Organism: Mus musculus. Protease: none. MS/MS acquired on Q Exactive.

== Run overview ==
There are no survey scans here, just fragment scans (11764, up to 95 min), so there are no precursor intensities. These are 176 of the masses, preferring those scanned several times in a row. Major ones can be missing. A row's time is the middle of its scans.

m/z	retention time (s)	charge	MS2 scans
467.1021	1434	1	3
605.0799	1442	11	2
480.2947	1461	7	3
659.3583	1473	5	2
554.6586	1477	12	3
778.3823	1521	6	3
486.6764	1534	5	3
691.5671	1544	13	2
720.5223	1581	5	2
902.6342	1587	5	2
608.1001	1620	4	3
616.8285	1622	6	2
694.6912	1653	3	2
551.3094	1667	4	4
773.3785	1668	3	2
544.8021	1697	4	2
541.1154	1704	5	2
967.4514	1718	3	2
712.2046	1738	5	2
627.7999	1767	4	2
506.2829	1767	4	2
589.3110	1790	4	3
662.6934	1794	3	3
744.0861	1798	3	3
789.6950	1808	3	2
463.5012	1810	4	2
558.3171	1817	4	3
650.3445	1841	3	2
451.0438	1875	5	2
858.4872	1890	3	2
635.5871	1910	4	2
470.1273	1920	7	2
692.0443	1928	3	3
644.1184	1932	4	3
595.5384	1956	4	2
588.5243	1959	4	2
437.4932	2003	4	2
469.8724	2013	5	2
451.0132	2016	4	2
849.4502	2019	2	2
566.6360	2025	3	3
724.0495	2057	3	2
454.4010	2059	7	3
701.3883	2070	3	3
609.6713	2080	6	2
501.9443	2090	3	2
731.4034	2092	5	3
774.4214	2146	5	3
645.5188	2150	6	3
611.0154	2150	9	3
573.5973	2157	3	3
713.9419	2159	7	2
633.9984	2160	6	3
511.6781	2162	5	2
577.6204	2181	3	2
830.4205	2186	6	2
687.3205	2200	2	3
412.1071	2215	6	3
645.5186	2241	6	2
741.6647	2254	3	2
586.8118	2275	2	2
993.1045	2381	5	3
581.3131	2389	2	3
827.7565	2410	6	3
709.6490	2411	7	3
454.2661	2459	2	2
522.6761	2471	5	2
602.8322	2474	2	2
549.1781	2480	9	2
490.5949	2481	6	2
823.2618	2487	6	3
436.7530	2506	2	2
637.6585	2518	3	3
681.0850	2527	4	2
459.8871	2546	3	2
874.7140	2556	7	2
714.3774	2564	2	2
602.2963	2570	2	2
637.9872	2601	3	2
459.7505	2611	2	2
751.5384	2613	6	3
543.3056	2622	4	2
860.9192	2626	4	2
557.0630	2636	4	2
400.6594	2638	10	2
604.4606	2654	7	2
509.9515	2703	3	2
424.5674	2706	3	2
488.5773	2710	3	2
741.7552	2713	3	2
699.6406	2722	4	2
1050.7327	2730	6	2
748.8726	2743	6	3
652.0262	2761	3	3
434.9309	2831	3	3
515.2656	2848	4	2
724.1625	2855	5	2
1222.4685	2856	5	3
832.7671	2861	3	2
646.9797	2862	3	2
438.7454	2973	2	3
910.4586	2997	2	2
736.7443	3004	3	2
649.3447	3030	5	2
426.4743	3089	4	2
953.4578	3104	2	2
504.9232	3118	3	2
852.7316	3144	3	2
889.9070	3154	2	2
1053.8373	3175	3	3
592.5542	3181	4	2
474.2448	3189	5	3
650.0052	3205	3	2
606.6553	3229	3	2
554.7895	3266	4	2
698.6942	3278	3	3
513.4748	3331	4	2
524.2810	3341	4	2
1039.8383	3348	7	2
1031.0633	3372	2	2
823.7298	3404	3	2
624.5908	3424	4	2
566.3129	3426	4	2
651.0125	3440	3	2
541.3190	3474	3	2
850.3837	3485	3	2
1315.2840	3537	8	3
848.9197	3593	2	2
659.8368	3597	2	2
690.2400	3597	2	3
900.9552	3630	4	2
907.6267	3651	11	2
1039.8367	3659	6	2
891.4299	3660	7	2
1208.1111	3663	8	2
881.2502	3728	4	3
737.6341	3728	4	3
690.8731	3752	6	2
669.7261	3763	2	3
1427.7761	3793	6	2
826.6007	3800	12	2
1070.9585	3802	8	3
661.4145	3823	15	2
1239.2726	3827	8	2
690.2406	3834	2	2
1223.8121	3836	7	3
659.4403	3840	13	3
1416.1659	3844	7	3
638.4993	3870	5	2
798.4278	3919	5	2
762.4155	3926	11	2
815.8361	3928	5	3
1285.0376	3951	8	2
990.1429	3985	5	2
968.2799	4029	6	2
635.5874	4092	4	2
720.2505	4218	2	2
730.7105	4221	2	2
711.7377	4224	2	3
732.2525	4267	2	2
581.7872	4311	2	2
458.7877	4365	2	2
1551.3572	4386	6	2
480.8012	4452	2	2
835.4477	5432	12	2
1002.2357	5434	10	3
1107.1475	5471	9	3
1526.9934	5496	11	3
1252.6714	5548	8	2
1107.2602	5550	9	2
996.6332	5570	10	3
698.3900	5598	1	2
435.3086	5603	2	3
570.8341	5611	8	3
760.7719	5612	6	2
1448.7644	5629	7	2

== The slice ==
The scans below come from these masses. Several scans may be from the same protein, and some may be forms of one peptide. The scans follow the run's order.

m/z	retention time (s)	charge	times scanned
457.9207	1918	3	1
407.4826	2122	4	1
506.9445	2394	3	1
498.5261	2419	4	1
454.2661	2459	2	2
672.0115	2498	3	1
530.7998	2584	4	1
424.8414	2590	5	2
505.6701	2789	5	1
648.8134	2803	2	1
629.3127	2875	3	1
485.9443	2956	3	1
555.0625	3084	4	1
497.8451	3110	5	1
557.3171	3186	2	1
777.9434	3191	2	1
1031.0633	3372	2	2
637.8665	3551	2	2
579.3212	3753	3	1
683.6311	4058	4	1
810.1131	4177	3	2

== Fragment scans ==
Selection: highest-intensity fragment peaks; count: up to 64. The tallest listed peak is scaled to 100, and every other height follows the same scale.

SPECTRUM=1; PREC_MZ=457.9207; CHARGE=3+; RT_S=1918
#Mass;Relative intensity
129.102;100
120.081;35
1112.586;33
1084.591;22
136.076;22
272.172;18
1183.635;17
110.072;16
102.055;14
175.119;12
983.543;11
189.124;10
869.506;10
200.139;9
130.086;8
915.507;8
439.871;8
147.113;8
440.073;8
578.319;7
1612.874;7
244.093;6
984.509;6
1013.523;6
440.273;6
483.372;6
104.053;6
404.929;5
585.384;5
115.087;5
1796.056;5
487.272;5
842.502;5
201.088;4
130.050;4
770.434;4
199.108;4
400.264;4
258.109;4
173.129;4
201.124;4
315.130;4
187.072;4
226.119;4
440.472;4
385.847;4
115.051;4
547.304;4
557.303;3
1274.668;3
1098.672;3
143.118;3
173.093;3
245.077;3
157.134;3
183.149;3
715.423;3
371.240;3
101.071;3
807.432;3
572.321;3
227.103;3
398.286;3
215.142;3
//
Rank 1: AKVKVDEVGGEALG (strong)
Source protein: Hemoglobin fetal subunit beta (P02081, Bos taurus) (or a close relative), a common contaminant
Annotated peaks:
m/z 189.124: y2+
m/z 200.139: b2+
m/z 770.434: b7+
m/z 869.506: b8+
m/z 983.543: b10+
m/z 1112.586: b11+
m/z 1183.635: b12+
m/z 1084.591: a11+
m/z 102.055: imm E

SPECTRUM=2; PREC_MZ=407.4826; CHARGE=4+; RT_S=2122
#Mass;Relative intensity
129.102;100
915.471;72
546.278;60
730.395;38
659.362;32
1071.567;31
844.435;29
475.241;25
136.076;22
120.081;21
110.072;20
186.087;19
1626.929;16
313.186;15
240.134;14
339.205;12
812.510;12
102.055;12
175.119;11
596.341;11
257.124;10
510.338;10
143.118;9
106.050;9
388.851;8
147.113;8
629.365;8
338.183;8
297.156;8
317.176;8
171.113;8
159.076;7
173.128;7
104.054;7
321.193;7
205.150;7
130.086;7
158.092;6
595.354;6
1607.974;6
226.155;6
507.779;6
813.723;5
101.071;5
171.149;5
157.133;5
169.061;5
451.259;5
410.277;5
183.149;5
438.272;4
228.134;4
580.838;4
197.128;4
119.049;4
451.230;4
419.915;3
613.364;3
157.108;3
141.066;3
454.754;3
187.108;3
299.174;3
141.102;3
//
Rank 1: QKVVTGVANALAHRY (very strong)
Source protein: Hemoglobin fetal subunit beta (P02081, Bos taurus) (or a close relative), a common contaminant
Annotated peaks:
m/z 338.183: y2+
m/z 475.241: y3+
m/z 546.278: y4+
m/z 659.362: y5+
m/z 730.395: y6+
m/z 844.435: y7+
m/z 915.471: y8+
m/z 507.779: y9++
m/z 1071.567: y10+
m/z 613.364: b6+
m/z 240.134: b2-NH3+
m/z 120.081: b2-H2O++
m/z 339.205: b3-NH3+
m/z 438.272: b4-NH3+
m/z 595.354: b6-H2O+
m/z 596.341: b6-NH3+
m/z 101.071: a1+
m/z 141.066: internal TG-H2O
m/z 143.118: internal VA-CO
m/z 158.092: internal AN-CO
m/z 159.076: internal TG
m/z 171.113: internal VA
m/z 186.087: internal AN
m/z 228.134: internal GVA
m/z 257.124: internal ANA
m/z 299.174: internal NAL
m/z 110.072: imm H
m/z 136.076: imm Y

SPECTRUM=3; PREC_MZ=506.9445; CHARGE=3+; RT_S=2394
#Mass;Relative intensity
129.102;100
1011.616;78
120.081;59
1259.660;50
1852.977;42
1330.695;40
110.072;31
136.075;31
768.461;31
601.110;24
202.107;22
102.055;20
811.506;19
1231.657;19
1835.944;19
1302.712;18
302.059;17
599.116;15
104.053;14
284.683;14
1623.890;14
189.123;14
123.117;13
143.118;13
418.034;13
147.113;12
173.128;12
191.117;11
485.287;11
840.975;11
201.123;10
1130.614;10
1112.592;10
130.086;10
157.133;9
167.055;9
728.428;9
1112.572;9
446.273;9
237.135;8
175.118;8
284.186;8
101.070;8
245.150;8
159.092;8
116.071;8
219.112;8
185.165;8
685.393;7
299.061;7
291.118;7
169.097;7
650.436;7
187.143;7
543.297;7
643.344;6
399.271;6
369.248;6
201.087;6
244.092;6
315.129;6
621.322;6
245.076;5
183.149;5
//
Relative to scan 1, the neutral mass is about 147.07 Da heavier. Recurring here: scan 1's y2+. Shifted by that mass: that scan's b10+ to 1130.614 (b11+ here), b11+ to 1259.660 (b12+ here), b12+ to 1330.695 (b13+ here).
Rank 1: FAKVKVDEVGGEALG (strong)
Source protein: Hemoglobin fetal subunit beta (P02081, Bos taurus) (or a close relative), a common contaminant
Annotated peaks:
m/z 189.123: y2+
m/z 219.112: b2+
m/z 446.273: b4+
m/z 1130.614: b11+
m/z 1259.660: b12+
m/z 1330.695: b13+
m/z 1112.592: b11-H2O+
m/z 621.322: b12-H2O++
m/z 191.117: a2+
m/z 1231.657: a12+
m/z 244.092: internal GGE
m/z 315.129: internal GGEA
m/z 102.055: imm E
m/z 120.081: imm F

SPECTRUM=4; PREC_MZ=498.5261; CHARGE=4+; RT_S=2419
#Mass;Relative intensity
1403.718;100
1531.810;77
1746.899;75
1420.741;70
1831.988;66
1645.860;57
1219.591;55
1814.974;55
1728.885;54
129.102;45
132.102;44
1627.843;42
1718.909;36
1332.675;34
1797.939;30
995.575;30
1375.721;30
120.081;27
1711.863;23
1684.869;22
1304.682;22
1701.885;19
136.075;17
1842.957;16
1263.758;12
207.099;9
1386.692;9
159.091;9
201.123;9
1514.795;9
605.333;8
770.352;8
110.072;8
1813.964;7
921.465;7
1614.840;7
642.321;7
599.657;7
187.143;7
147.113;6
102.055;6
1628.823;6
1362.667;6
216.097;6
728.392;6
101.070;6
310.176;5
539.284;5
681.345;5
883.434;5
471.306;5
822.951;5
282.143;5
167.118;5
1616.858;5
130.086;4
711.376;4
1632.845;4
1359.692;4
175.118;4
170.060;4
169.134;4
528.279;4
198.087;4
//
Rank 1: WRYTGTRPSNLAKNTIL (strong)
Source protein: UDP-glucuronosyltransferase 1A7 (Ugt1a7, Q6ZQM8) (or a close relative)
Annotated peaks:
m/z 132.102: y1+
m/z 921.465: b7+
m/z 1219.591: b10+
m/z 1332.675: b11+
m/z 1403.718: b12+
m/z 1531.810: b13+
m/z 1645.860: b14+
m/z 1746.899: b15+
m/z 1386.692: b12-NH3+
m/z 1514.795: b13-NH3+
m/z 1627.843: b14-H2O+
m/z 1628.823: b14-NH3+
m/z 1728.885: b15-H2O+
m/z 1842.957: b16-NH3+
m/z 1304.682: a11+
m/z 1375.721: a12+
m/z 1718.909: a15+
m/z 198.087: internal NT-H2O
m/z 216.097: internal NT
m/z 136.075: imm Y
m/z 159.091: imm W

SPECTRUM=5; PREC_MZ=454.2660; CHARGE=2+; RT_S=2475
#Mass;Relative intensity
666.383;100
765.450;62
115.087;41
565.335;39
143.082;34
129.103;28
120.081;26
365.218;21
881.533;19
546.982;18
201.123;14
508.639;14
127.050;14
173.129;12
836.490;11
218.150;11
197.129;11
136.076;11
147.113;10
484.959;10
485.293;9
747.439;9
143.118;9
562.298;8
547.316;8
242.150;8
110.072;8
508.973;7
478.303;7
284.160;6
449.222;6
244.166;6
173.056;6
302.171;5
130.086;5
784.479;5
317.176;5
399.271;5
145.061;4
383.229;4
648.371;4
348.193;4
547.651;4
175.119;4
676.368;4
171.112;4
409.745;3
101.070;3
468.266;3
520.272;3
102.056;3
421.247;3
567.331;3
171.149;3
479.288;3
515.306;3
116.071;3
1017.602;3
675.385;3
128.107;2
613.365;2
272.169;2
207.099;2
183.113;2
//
Rank 1: AAVTSLFAK (very strong)
Source protein: Hemoglobin fetal subunit beta (P02081, Bos taurus) (or a close relative), a common contaminant
Annotated peaks:
m/z 147.113: y1+
m/z 218.150: y2+
m/z 365.218: y3+
m/z 478.303: y4+
m/z 565.335: y5+
m/z 666.383: y6+
m/z 765.450: y7+
m/z 383.229: y7++
m/z 836.490: y8+
m/z 143.082: b2+
m/z 242.150: b3+
m/z 129.103: y1-H2O+
m/z 130.086: y1-NH3+
m/z 201.123: y2-NH3+
m/z 348.193: y3-NH3+
m/z 648.371: y6-H2O+
m/z 747.439: y7-H2O+
m/z 409.745: y8-H2O++
m/z 115.087: a2+
m/z 143.118: internal AV-CO
m/z 171.112: internal AV
m/z 284.160: internal TSL-H2O
m/z 302.171: internal TSL
m/z 120.081: imm F

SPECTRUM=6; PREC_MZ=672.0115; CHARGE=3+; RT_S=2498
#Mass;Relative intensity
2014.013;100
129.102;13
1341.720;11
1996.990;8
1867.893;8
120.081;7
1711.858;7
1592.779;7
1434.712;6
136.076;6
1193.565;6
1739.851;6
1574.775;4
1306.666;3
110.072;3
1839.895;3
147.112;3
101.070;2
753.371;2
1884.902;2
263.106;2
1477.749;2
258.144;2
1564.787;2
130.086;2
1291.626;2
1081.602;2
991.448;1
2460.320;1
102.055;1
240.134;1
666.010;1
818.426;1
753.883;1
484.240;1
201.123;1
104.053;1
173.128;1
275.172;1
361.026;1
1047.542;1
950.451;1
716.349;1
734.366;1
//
Rank 1: RRFGSEFSPELQASFQK (very strong)
Source protein: Hemoglobin fetal subunit beta (P02081, Bos taurus) (or a close relative), a common contaminant
Annotated peaks:
m/z 147.112: y1+
m/z 275.172: y2+
m/z 1047.542: y9+
m/z 484.240: b8++
m/z 1193.565: b10+
m/z 1306.666: b11+
m/z 1434.712: b12+
m/z 753.371: b13++
m/z 1592.779: b14+
m/z 1739.851: b15+
m/z 1867.893: b16+
m/z 129.102: y1-H2O+
m/z 130.086: y1-NH3+
m/z 258.144: y2-NH3+
m/z 1839.895: y16-H2O+
m/z 716.349: b6-NH3+
m/z 950.451: b8-NH3+
m/z 1574.775: b14-H2O+
m/z 1564.787: a14+
m/z 1711.858: a15+
m/z 666.010: p-H2O+++
m/z 2014.013: p+
m/z 101.070: imm Q
m/z 102.055: imm E
m/z 120.081: imm F

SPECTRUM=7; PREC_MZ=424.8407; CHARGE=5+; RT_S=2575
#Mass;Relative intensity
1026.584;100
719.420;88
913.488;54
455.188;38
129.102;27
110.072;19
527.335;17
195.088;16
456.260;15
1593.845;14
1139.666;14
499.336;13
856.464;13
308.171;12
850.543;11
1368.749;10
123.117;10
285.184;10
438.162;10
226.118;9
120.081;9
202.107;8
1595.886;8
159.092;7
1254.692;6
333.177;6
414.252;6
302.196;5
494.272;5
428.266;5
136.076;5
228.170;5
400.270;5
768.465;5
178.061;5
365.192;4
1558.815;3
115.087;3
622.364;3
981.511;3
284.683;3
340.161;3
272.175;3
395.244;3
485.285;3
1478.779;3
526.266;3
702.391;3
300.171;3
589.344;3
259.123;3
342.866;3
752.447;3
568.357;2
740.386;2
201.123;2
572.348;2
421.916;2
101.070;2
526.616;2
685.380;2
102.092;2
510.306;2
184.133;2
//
Rank 1: VKWLPQNDLLGHPKTRAF (very strong)
Source protein: UDP-glucuronosyltransferase 1A7 (Ugt1a7, Q6ZQM8) (or a close relative)
Annotated peaks:
m/z 494.272: y4+
m/z 622.364: y5+
m/z 719.420: y6+
m/z 856.464: y7+
m/z 913.488: y8+
m/z 1026.584: y9+
m/z 342.866: y9+++
m/z 1139.666: y10+
m/z 1254.692: y11+
m/z 1368.749: y12+
m/z 1593.845: y14+
m/z 228.170: b2+
m/z 414.252: b3+
m/z 527.335: b4+
m/z 752.447: b6+
m/z 981.511: b8+
m/z 702.391: y6-NH3+
m/z 1478.779: y13-H2O+
m/z 740.386: y13-NH3++
m/z 510.306: b4-NH3+
m/z 499.336: a4+
m/z 195.088: internal GH
m/z 226.118: internal PQ
m/z 272.175: internal WL-CO
m/z 300.171: internal WL
m/z 308.171: internal LGH
m/z 340.161: internal PQN
m/z 428.266: internal KWL
m/z 455.188: internal PQND
m/z 101.070: imm Q
m/z 110.072: imm H
m/z 120.081: imm F
m/z 159.092: imm W

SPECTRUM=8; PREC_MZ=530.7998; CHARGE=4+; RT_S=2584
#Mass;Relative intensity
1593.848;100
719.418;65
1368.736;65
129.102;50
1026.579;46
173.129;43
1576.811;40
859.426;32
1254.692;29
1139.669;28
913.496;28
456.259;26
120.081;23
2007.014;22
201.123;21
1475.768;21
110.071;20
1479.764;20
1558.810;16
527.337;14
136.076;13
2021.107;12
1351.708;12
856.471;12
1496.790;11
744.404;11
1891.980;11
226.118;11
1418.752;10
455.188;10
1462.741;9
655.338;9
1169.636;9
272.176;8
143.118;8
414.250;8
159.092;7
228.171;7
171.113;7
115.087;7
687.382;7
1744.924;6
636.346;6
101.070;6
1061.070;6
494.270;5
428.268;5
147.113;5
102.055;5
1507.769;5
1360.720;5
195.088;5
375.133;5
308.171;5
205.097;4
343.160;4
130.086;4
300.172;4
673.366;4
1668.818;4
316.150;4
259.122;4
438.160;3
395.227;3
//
The same neutral mass as scan 7, at another charge and at about the same time. Shared peaks include that scan's y6+, y7+, y8+, y9+, y10+, y11+, y12+ and y14+.
Rank 1: VKWLPQNDLLGHPKTRAF (very strong)
Source protein: UDP-glucuronosyltransferase 1A7 (Ugt1a7, Q6ZQM8) (or a close relative)
Annotated peaks:
m/z 494.270: y4+
m/z 719.418: y6+
m/z 856.471: y7+
m/z 913.496: y8+
m/z 1026.579: y9+
m/z 1139.669: y10+
m/z 1254.692: y11+
m/z 1368.736: y12+
m/z 1496.790: y13+
m/z 1593.848: y14+
m/z 2021.107: y17+
m/z 228.171: b2+
m/z 414.250: b3+
m/z 527.337: b4+
m/z 1351.708: y12-NH3+
m/z 1479.764: y13-NH3+
m/z 1576.811: y14-NH3+
m/z 143.118: internal LG-CO
m/z 171.113: internal LG
m/z 195.088: internal GH
m/z 226.118: internal PQ
m/z 272.176: internal WL-CO
m/z 300.172: internal WL
m/z 308.171: internal LGH
m/z 343.160: internal NDL
m/z 428.268: internal KWL
m/z 455.188: internal PQND
m/z 101.070: imm Q
m/z 110.071: imm H
m/z 120.081: imm F
m/z 159.092: imm W

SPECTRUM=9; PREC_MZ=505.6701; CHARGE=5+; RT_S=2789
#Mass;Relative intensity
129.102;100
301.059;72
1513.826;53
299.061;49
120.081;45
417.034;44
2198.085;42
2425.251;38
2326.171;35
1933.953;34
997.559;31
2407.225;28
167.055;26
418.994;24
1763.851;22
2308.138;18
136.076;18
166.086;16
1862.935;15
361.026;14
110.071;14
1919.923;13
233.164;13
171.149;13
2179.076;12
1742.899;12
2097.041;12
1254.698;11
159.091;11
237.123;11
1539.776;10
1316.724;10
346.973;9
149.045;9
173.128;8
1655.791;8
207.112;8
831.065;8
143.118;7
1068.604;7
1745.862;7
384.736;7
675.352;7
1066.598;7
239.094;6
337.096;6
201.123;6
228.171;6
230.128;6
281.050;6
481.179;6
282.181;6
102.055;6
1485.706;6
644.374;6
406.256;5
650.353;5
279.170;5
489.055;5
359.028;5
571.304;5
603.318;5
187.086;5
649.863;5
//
Rank 1: VVKTYAVSHTQEDLNREFKIF (very strong)
Source protein: UDP-glucuronosyltransferase 1A7 (Ugt1a7, Q6ZQM8)
Annotated peaks:
m/z 166.086: y1+
m/z 279.170: y2+
m/z 1066.598: y8+
m/z 1539.776: y12+
m/z 1763.851: y14+
m/z 1862.935: y15+
m/z 1933.953: y16+
m/z 2097.041: y17+
m/z 2198.085: y18+
m/z 2326.171: y19+
m/z 2425.251: y20+
m/z 1745.862: y14-H2O+
m/z 2308.138: y19-H2O+
m/z 2407.225: y20-H2O+
m/z 644.374: b6-H2O+
m/z 171.149: a2+
m/z 102.055: imm E
m/z 110.071: imm H
m/z 120.081: imm F
m/z 136.076: imm Y

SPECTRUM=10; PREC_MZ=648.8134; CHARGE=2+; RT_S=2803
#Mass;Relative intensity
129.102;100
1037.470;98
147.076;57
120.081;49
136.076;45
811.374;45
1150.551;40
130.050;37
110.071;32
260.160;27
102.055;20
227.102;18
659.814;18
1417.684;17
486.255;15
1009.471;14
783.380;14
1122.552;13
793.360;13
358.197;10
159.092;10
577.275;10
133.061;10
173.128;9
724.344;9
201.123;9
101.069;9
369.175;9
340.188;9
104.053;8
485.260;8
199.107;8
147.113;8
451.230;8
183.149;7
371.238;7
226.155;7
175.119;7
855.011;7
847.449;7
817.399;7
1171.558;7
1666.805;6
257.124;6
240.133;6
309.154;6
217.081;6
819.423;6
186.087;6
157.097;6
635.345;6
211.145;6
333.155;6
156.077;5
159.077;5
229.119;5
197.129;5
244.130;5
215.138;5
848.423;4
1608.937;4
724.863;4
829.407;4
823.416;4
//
Rank 1: RFGSEFSPELQ (strong)
Source protein: Hemoglobin fetal subunit beta (P02081, Bos taurus) (or a close relative), a common contaminant
Annotated peaks:
m/z 147.076: y1+
m/z 260.160: y2+
m/z 486.255: y4+
m/z 577.275: b5+
m/z 724.344: b6+
m/z 811.374: b7+
m/z 1037.470: b9+
m/z 1150.551: b10+
m/z 130.050: y1-NH3+
m/z 793.360: b7-H2O+
m/z 783.380: a7+
m/z 1009.471: a9+
m/z 1122.552: a10+
m/z 199.107: internal PE-CO
m/z 217.081: internal SE
m/z 227.102: internal PE
m/z 340.188: internal PEL
m/z 102.055: imm E
m/z 120.081: imm F

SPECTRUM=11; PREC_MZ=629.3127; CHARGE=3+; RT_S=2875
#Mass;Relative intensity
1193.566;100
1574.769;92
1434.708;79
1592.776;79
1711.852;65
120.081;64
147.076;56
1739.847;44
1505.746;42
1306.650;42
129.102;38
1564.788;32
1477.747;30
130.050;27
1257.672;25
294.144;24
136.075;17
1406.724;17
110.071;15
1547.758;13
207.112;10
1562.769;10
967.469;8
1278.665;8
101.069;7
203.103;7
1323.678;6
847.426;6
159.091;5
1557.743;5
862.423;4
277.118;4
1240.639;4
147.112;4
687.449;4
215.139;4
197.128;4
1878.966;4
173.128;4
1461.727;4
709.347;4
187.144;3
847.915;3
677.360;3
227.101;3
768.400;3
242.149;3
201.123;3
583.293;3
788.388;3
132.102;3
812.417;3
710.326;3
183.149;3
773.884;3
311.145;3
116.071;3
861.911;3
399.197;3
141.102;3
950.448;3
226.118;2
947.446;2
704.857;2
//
Against scan 6, the neutral mass is about 128.10 Da lighter. Shared peaks include scan 6's b10+, b11+, b12+, b14+ and b15+. Shifted by that mass: that scan's y2+ to 147.076 (y1+ here).
Rank 1: RRFGSEFSPELQASFQ (strong)
Source protein: Hemoglobin fetal subunit beta (P02081, Bos taurus) (or a close relative), a common contaminant
Annotated peaks:
m/z 147.076: y1+
m/z 294.144: y2+
m/z 967.469: b8+
m/z 1193.566: b10+
m/z 1306.650: b11+
m/z 1434.708: b12+
m/z 1505.746: b13+
m/z 1592.776: b14+
m/z 1739.847: b15+
m/z 130.050: y1-NH3+
m/z 277.118: y2-NH3+
m/z 862.423: b7-H2O+
m/z 950.448: b8-NH3+
m/z 709.347: b12-NH3++
m/z 1574.769: b14-H2O+
m/z 861.911: b15-NH3++
m/z 1477.747: a13+
m/z 1564.788: a14+
m/z 1711.852: a15+
m/z 227.101: internal PE
m/z 242.149: internal LQ
m/z 120.081: imm F

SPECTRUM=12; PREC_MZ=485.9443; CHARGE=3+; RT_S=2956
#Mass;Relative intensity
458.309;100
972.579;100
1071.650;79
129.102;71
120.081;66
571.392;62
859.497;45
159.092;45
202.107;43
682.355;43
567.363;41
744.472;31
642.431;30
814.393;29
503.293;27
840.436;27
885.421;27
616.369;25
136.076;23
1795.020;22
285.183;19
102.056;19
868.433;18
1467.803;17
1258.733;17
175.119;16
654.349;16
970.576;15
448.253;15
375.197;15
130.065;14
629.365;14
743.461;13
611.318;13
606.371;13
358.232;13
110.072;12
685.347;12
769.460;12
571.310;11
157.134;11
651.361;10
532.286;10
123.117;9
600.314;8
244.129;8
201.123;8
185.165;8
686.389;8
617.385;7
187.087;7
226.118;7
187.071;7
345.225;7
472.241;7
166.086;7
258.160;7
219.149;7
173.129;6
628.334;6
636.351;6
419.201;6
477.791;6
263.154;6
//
Rank 1: KVDEVGGEALGRLL (very strong)
Source protein: Hemoglobin fetal subunit beta (P02081, Bos taurus) (or a close relative), a common contaminant
Annotated peaks:
m/z 458.309: y4+
m/z 571.392: y5+
m/z 642.431: y6+
m/z 472.241: b4+
m/z 571.310: b5+
m/z 628.334: b6+
m/z 685.347: b7+
m/z 814.393: b8+
m/z 885.421: b9+
m/z 654.349: b13-NH3++
m/z 102.056: imm E

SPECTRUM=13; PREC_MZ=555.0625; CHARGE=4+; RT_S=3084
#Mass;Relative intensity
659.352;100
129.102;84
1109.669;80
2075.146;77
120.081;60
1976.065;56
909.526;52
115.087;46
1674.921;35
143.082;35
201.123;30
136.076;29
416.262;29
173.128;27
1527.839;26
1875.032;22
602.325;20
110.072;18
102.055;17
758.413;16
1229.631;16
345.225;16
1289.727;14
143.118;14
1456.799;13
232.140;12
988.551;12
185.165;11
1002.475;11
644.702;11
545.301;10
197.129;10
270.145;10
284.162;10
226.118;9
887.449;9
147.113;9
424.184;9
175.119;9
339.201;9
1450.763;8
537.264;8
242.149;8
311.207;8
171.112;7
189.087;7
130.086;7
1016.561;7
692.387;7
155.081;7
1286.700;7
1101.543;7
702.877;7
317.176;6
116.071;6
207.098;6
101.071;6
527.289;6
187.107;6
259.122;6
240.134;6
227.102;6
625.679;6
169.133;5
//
Against scan 5, the neutral mass is about 1309.70 Da heavier. Shared peaks include scan 5's b2+ and b3+. Shifted by that mass: that scan's y1+ to 1456.799 (y14+ here), y2+ to 1527.839 (y15+ here), y3+ to 1674.921 (y16+ here), y5+ to 1875.032 (y18+ here), y6+ to 1976.065 (y19+ here).
Rank 1: AAVTSLFAKVKVDEVGGEALGR (very strong)
Source protein: Hemoglobin fetal subunit beta (P02081, Bos taurus) (or a close relative), a common contaminant
Annotated peaks:
m/z 175.119: y1+
m/z 232.140: y2+
m/z 345.225: y3+
m/z 416.262: y4+
m/z 545.301: y5+
m/z 602.325: y6+
m/z 659.352: y7+
m/z 758.413: y8+
m/z 887.449: y9+
m/z 1002.475: y10+
m/z 1101.543: y11+
m/z 1229.631: y12+
m/z 1456.799: y14+
m/z 1527.839: y15+
m/z 1674.921: y16+
m/z 1875.032: y18+
m/z 625.679: y18+++
m/z 1976.065: y19+
m/z 988.551: y19++
m/z 2075.146: y20+
m/z 692.387: y20+++
m/z 143.082: b2+
m/z 242.149: b3+
m/z 527.289: y5-H2O+
m/z 115.087: a2+
m/z 143.118: internal AV-CO
m/z 171.112: internal AV
m/z 173.128: internal VT-CO
m/z 189.087: internal TS
m/z 201.123: internal VT
m/z 102.055: imm E
m/z 120.081: imm F

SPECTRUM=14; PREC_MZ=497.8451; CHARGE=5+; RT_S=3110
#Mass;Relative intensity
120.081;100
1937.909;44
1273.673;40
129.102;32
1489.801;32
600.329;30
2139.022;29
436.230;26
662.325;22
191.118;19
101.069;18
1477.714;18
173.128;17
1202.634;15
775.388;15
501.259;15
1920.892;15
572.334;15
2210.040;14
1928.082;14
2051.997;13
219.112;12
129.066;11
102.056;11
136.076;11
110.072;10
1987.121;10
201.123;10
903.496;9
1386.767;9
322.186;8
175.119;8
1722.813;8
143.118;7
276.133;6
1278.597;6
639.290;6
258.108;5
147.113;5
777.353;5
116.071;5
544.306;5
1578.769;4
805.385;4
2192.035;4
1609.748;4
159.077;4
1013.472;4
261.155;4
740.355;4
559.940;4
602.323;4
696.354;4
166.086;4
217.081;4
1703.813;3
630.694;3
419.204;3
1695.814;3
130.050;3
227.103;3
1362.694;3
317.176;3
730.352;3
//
Rank 1: AFASLSELHC[Carbamidomethyl]DKLHVDPENFR (strong)
Source protein: Hemoglobin fetal subunit beta (P02081, Bos taurus) (or a close relative), a common contaminant
Annotated peaks:
m/z 175.119: y1+
m/z 322.186: y2+
m/z 436.230: y3+
m/z 662.325: y5+
m/z 777.353: y6+
m/z 1013.472: y8+
m/z 219.112: b2+
m/z 1609.748: b14+
m/z 805.385: b14++
m/z 1920.892: b17+
m/z 419.204: y3-NH3+
m/z 191.118: a2+
m/z 102.056: imm E
m/z 110.072: imm H
m/z 120.081: imm F

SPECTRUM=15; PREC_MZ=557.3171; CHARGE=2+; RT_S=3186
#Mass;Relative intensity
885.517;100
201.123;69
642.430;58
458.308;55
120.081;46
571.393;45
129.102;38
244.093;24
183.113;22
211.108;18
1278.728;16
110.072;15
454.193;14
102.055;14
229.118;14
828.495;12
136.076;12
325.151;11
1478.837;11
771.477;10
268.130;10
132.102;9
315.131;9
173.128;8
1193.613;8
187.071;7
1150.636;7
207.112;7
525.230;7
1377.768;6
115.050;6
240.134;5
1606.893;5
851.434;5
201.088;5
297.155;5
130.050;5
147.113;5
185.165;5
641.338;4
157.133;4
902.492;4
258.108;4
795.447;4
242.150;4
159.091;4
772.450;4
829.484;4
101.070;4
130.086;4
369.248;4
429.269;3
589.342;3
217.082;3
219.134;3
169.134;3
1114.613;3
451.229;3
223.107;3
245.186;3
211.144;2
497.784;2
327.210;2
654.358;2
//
Compared with scan 12, the neutral mass is about 342.19 Da lighter. The peaks in common include that scan's y4+, y5+ and y6+. Moved by the same mass: scan 12's b5+ to 229.118 (b2+ here).
Rank 1: EVGGEALGRLL (very strong)
Source protein: Hemoglobin fetal subunit beta (P02081, Bos taurus) (or a close relative), a common contaminant
Annotated peaks:
m/z 132.102: y1+
m/z 245.186: y2+
m/z 458.308: y4+
m/z 571.393: y5+
m/z 642.430: y6+
m/z 771.477: y7+
m/z 828.495: y8+
m/z 885.517: y9+
m/z 229.118: b2+
m/z 211.108: b2-H2O+
m/z 268.130: b3-H2O+
m/z 325.151: b4-H2O+
m/z 454.193: b5-H2O+
m/z 525.230: b6-H2O+
m/z 851.434: b9-H2O+
m/z 102.055: a1+
m/z 201.123: a2+
m/z 115.050: internal GG
m/z 187.071: internal GE
m/z 201.088: internal EA
m/z 242.150: internal ALG
m/z 244.093: internal GGE
m/z 258.108: internal GEA
m/z 315.131: internal GGEA

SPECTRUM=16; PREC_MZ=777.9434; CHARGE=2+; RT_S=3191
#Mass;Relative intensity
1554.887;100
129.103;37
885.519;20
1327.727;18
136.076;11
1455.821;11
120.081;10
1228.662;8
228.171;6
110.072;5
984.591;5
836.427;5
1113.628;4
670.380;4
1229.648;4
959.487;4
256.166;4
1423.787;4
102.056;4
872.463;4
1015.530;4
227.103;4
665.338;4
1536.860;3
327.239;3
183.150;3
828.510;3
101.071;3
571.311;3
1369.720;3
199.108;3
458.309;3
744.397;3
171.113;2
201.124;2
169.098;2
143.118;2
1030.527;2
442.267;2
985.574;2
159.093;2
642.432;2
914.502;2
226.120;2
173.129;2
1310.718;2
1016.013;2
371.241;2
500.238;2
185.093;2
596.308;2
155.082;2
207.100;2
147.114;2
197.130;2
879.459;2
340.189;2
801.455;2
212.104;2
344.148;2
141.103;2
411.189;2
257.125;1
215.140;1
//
Relative to scan 12, this peptide measures about 99.06 Da heavier. The peaks in common include that scan's y4+ and y6+. Shifted by that mass: that scan's b4+ to 571.311 (b5+ here), b5+ to 670.380 (b6+ here).
Rank 1: VKVDEVGGEALGRLL (very strong)
Source protein: Hemoglobin fetal subunit beta (P02081, Bos taurus) (or a close relative), a common contaminant
Annotated peaks:
m/z 458.309: y4+
m/z 642.432: y6+
m/z 885.519: y9+
m/z 984.591: y10+
m/z 1113.628: y11+
m/z 1228.662: y12+
m/z 1327.727: y13+
m/z 1455.821: y14+
m/z 228.171: b2+
m/z 327.239: b3+
m/z 442.267: b4+
m/z 571.311: b5+
m/z 670.380: b6+
m/z 1310.718: b13+
m/z 1423.787: b14+
m/z 1554.887: p+
m/z 344.148: internal VDE
m/z 102.056: imm E

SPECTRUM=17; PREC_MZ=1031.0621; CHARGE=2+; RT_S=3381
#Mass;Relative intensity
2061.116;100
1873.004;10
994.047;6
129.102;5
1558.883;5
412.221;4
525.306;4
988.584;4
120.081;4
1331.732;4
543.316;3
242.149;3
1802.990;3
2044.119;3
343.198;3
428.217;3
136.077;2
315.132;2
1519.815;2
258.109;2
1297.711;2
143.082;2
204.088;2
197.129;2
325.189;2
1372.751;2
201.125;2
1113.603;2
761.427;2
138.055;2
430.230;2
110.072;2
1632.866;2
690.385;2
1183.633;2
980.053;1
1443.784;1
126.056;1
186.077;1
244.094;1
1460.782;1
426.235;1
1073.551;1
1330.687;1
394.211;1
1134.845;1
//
Against scan 3, this peptide measures about 542.30 Da heavier. Shifted by that mass: scan 3's b2+ to 761.427 (b8+ here), b4+ to 988.584 (b10+ here), b13+ to 1873.004 (b19+ here).
Rank 1: AAVTSLFAKVKVDEVGGEALG (very strong)
Source protein: Hemoglobin fetal subunit beta (P02081, Bos taurus) (or a close relative), a common contaminant
Annotated peaks:
m/z 1073.551: y11+
m/z 143.082: b2+
m/z 242.149: b3+
m/z 343.198: b4+
m/z 430.230: b5+
m/z 543.316: b6+
m/z 690.385: b7+
m/z 761.427: b8+
m/z 988.584: b10+
m/z 1558.883: b15+
m/z 1873.004: b19+
m/z 428.217: y5-H2O+
m/z 325.189: b4-H2O+
m/z 412.221: b5-H2O+
m/z 525.306: b6-H2O+
m/z 2061.116: p+
m/z 244.094: internal GGE
m/z 258.109: internal GEA
m/z 315.132: internal GGEA
m/z 120.081: imm F

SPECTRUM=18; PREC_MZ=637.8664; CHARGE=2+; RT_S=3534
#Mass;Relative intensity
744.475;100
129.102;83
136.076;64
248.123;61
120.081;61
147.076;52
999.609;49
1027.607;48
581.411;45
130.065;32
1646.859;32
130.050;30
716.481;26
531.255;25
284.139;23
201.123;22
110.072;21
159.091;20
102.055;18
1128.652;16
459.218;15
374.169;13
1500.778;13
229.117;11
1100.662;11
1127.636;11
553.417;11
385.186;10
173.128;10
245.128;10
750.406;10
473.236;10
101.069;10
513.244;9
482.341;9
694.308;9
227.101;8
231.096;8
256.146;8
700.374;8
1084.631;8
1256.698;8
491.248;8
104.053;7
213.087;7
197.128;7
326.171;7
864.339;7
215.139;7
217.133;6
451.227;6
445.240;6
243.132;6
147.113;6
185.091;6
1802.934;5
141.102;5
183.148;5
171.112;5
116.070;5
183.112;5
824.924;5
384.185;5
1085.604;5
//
Rank 1: RLLVVYPWTQ (strong)
Source protein: Hemoglobin fetal subunit beta (P02081, Bos taurus) (or a close relative), a common contaminant
Annotated peaks:
m/z 147.076: y1+
m/z 248.123: y2+
m/z 531.255: y4+
m/z 482.341: b4+
m/z 581.411: b5+
m/z 744.475: b6+
m/z 1027.607: b8+
m/z 1128.652: b9+
m/z 130.050: y1-NH3+
m/z 231.096: y2-NH3+
m/z 513.244: y4-H2O+
m/z 553.417: a5+
m/z 716.481: a6+
m/z 999.609: a8+
m/z 1100.662: a9+
m/z 256.146: internal PW-CO
m/z 284.139: internal PW
m/z 385.186: internal PWT
m/z 101.069: imm Q
m/z 136.076: imm Y
m/z 159.091: imm W

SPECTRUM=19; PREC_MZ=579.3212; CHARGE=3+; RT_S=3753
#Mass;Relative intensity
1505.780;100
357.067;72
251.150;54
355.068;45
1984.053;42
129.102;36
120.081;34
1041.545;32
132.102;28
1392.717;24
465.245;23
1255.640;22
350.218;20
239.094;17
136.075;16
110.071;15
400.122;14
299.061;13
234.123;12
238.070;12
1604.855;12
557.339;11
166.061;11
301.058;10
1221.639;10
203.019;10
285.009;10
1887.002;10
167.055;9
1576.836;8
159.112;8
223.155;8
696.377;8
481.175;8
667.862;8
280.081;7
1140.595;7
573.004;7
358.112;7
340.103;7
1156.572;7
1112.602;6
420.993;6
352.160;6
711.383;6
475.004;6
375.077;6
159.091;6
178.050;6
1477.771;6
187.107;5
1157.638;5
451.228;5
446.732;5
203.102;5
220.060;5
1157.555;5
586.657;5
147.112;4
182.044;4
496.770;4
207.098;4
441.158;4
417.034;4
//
Rank 1: LHVDPENFRLLGNVL (very strong)
Source protein: Hemoglobin fetal subunit beta (P02081, Bos taurus) (or a close relative), a common contaminant
Annotated peaks:
m/z 132.102: y1+
m/z 251.150: b2+
m/z 350.218: b3+
m/z 465.245: b4+
m/z 1221.639: b10+
m/z 667.862: b11++
m/z 696.377: b12++
m/z 1505.780: b13+
m/z 1604.855: b14+
m/z 1157.638: y10-NH3+
m/z 223.155: a2+
m/z 352.160: internal HVD
m/z 110.071: imm H
m/z 120.081: imm F

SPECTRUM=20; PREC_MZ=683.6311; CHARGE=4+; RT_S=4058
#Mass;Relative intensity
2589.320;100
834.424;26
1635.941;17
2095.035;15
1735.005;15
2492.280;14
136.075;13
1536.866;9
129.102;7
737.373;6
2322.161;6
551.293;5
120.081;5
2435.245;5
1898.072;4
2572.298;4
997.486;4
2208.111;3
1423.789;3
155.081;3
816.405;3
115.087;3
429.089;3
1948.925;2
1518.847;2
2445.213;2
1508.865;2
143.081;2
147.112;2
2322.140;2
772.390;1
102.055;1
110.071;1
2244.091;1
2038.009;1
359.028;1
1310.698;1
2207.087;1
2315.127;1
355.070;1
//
Rank 1: VKVDEVGGEALGRLLVVYPWTQRF (strong)
Source protein: Hemoglobin fetal subunit beta (P02081, Bos taurus) (or a close relative), a common contaminant
Annotated peaks:
m/z 551.293: y4+
m/z 737.373: y5+
m/z 834.424: y6+
m/z 997.486: y7+
m/z 1310.698: b13+
m/z 1423.789: b14+
m/z 1536.866: b15+
m/z 1635.941: b16+
m/z 1735.005: b17+
m/z 1898.072: b18+
m/z 102.055: imm E
m/z 120.081: imm F
m/z 136.075: imm Y

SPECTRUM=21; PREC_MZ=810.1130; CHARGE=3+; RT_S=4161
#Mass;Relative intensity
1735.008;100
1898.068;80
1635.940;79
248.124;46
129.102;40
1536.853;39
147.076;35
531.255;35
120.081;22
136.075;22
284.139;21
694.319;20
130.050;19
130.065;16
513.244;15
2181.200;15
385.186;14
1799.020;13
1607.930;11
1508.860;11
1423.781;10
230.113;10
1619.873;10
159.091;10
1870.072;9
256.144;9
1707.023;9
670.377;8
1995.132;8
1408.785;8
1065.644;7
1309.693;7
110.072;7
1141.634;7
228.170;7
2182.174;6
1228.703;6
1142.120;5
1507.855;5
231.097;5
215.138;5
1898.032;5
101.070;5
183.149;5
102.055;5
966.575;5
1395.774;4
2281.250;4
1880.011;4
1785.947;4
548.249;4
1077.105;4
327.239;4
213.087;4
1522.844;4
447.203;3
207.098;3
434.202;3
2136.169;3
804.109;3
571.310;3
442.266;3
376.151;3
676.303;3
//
Against scan 20, the neutral mass is about 303.18 Da lighter. Recurring here: scan 20's b14+, b16+, b17+ and b18+. Moved by the same mass: that scan's y5+ to 434.202 (y3+ here), y6+ to 531.255 (y4+ here), y7+ to 694.319 (y5+ here).
Rank 1: VKVDEVGGEALGRLLVVYPWTQ (very strong)
Source protein: Hemoglobin fetal subunit beta (P02081, Bos taurus) (or a close relative), a common contaminant
Annotated peaks:
m/z 147.076: y1+
m/z 248.124: y2+
m/z 434.202: y3+
m/z 531.255: y4+
m/z 694.319: y5+
m/z 228.170: b2+
m/z 327.239: b3+
m/z 442.266: b4+
m/z 571.310: b5+
m/z 670.377: b6+
m/z 1423.781: b14+
m/z 1635.940: b16+
m/z 1735.008: b17+
m/z 1898.068: b18+
m/z 1995.132: b19+
m/z 2181.200: b20+
m/z 1141.634: b21++
m/z 130.050: y1-NH3+
m/z 230.113: y2-H2O+
m/z 231.097: y2-NH3+
m/z 513.244: y4-H2O+
m/z 676.303: y5-H2O+
m/z 1707.023: a17+
m/z 1870.072: a18+
m/z 804.109: p-H2O+++
m/z 256.144: internal PW-CO
m/z 284.139: internal PW
m/z 385.186: internal PWT
m/z 447.203: internal YPW
m/z 548.249: internal YPWT
m/z 101.070: imm Q
m/z 102.055: imm E
m/z 136.075: imm Y
m/z 159.091: imm W

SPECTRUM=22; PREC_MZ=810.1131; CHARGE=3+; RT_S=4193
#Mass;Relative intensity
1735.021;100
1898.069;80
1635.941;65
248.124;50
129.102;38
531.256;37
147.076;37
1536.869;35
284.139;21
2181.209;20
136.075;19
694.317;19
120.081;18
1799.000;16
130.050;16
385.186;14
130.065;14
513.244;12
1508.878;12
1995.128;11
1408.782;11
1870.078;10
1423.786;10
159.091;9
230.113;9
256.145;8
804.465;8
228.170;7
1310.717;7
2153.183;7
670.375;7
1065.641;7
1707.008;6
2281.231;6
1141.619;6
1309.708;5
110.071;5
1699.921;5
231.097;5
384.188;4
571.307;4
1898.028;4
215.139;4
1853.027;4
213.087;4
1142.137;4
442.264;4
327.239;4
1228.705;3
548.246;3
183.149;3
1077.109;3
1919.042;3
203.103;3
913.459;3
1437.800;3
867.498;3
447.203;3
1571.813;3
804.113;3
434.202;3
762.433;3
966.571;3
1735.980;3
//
Same precursor as scan 21. The peaks in common include that scan's b19+, b20+, b21++, y1+, y2+, y3+, y4+ and y5+.
Rank 1: VKVDEVGGEALGRLLVVYPWTQ (very strong)
Source protein: Hemoglobin fetal subunit beta (P02081, Bos taurus) (or a close relative), a common contaminant
Annotated peaks:
m/z 147.076: y1+
m/z 248.124: y2+
m/z 434.202: y3+
m/z 531.256: y4+
m/z 694.317: y5+
m/z 228.170: b2+
m/z 327.239: b3+
m/z 442.264: b4+
m/z 571.307: b5+
m/z 670.375: b6+
m/z 913.459: b9+
m/z 1423.786: b14+
m/z 1536.869: b15+
m/z 1635.941: b16+
m/z 1735.021: b17+
m/z 1898.069: b18+
m/z 1995.128: b19+
m/z 2181.209: b20+
m/z 1141.619: b21++
m/z 130.050: y1-NH3+
m/z 230.113: y2-H2O+
m/z 231.097: y2-NH3+
m/z 513.244: y4-H2O+
m/z 1508.878: a15+
m/z 1707.008: a17+
m/z 1870.078: a18+
m/z 804.113: p-H2O+++
m/z 256.145: internal PW-CO
m/z 284.139: internal PW
m/z 385.186: internal PWT
m/z 447.203: internal YPW
m/z 548.246: internal YPWT
m/z 136.075: imm Y
m/z 159.091: imm W

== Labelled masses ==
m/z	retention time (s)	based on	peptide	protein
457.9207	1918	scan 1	AKVKVDEVGGEALG	Hemoglobin fetal subunit beta (P02081) of Bos taurus (or a close relative), a contaminant
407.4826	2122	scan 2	QKVVTGVANALAHRY	Hemoglobin fetal subunit beta (P02081) of Bos taurus (or a close relative), a contaminant
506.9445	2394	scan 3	FAKVKVDEVGGEALG	Hemoglobin fetal subunit beta (P02081) of Bos taurus (or a close relative), a contaminant
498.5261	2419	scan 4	WRYTGTRPSNLAKNTIL	Ugt1a7 (or a close relative)
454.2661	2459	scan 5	AAVTSLFAK	Hemoglobin fetal subunit beta (P02081) of Bos taurus (or a close relative), a contaminant
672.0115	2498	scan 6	RRFGSEFSPELQASFQK	Hemoglobin fetal subunit beta (P02081) of Bos taurus (or a close relative), a contaminant
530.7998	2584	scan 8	VKWLPQNDLLGHPKTRAF	Ugt1a7 (or a close relative)
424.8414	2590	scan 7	VKWLPQNDLLGHPKTRAF	Ugt1a7 (or a close relative)
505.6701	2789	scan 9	VVKTYAVSHTQEDLNREFKIF	Ugt1a7
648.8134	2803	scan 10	RFGSEFSPELQ	Hemoglobin fetal subunit beta (P02081) of Bos taurus (or a close relative), a contaminant
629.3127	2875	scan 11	RRFGSEFSPELQASFQ	Hemoglobin fetal subunit beta (P02081) of Bos taurus (or a close relative), a contaminant
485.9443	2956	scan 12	KVDEVGGEALGRLL	Hemoglobin fetal subunit beta (P02081) of Bos taurus (or a close relative), a contaminant
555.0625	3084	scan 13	AAVTSLFAKVKVDEVGGEALGR	Hemoglobin fetal subunit beta (P02081) of Bos taurus (or a close relative), a contaminant
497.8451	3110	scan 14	AFASLSELHC[Carbamidomethyl]DKLHVDPENFR	Hemoglobin fetal subunit beta (P02081) of Bos taurus (or a close relative), a contaminant
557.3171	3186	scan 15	EVGGEALGRLL	Hemoglobin fetal subunit beta (P02081) of Bos taurus (or a close relative), a contaminant
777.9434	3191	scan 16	VKVDEVGGEALGRLL	Hemoglobin fetal subunit beta (P02081) of Bos taurus (or a close relative), a contaminant
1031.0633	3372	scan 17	AAVTSLFAKVKVDEVGGEALG	Hemoglobin fetal subunit beta (P02081) of Bos taurus (or a close relative), a contaminant
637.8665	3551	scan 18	RLLVVYPWTQ	Hemoglobin fetal subunit beta (P02081) of Bos taurus (or a close relative), a contaminant
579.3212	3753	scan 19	LHVDPENFRLLGNVL	Hemoglobin fetal subunit beta (P02081) of Bos taurus (or a close relative), a contaminant
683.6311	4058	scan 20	VKVDEVGGEALGRLLVVYPWTQRF	Hemoglobin fetal subunit beta (P02081) of Bos taurus (or a close relative), a contaminant
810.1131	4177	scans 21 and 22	VKVDEVGGEALGRLLVVYPWTQ	Hemoglobin fetal subunit beta (P02081) of Bos taurus (or a close relative), a contaminant

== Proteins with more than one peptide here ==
- Scans 1, 2, 3, 5, 6, 10, 11, 12, 13, 14, 15, 16, 17, 18, 19, 20, 21 and 22: 17 peptides of Hemoglobin fetal subunit beta (P02081, Bos taurus), a common contaminant. These scans cover residues 8-40, 83-109 and 115-144 of its 145 residues. 2 of the peptides could also come from a close relative.
- Scans 4, 7, 8 and 9: 3 peptides of UDP-glucuronosyltransferase 1A7 (Ugt1a7, Q6ZQM8). These scans cover residues 73-93 and 333-367 of its 531 residues. 2 of the peptides could also come from a close relative.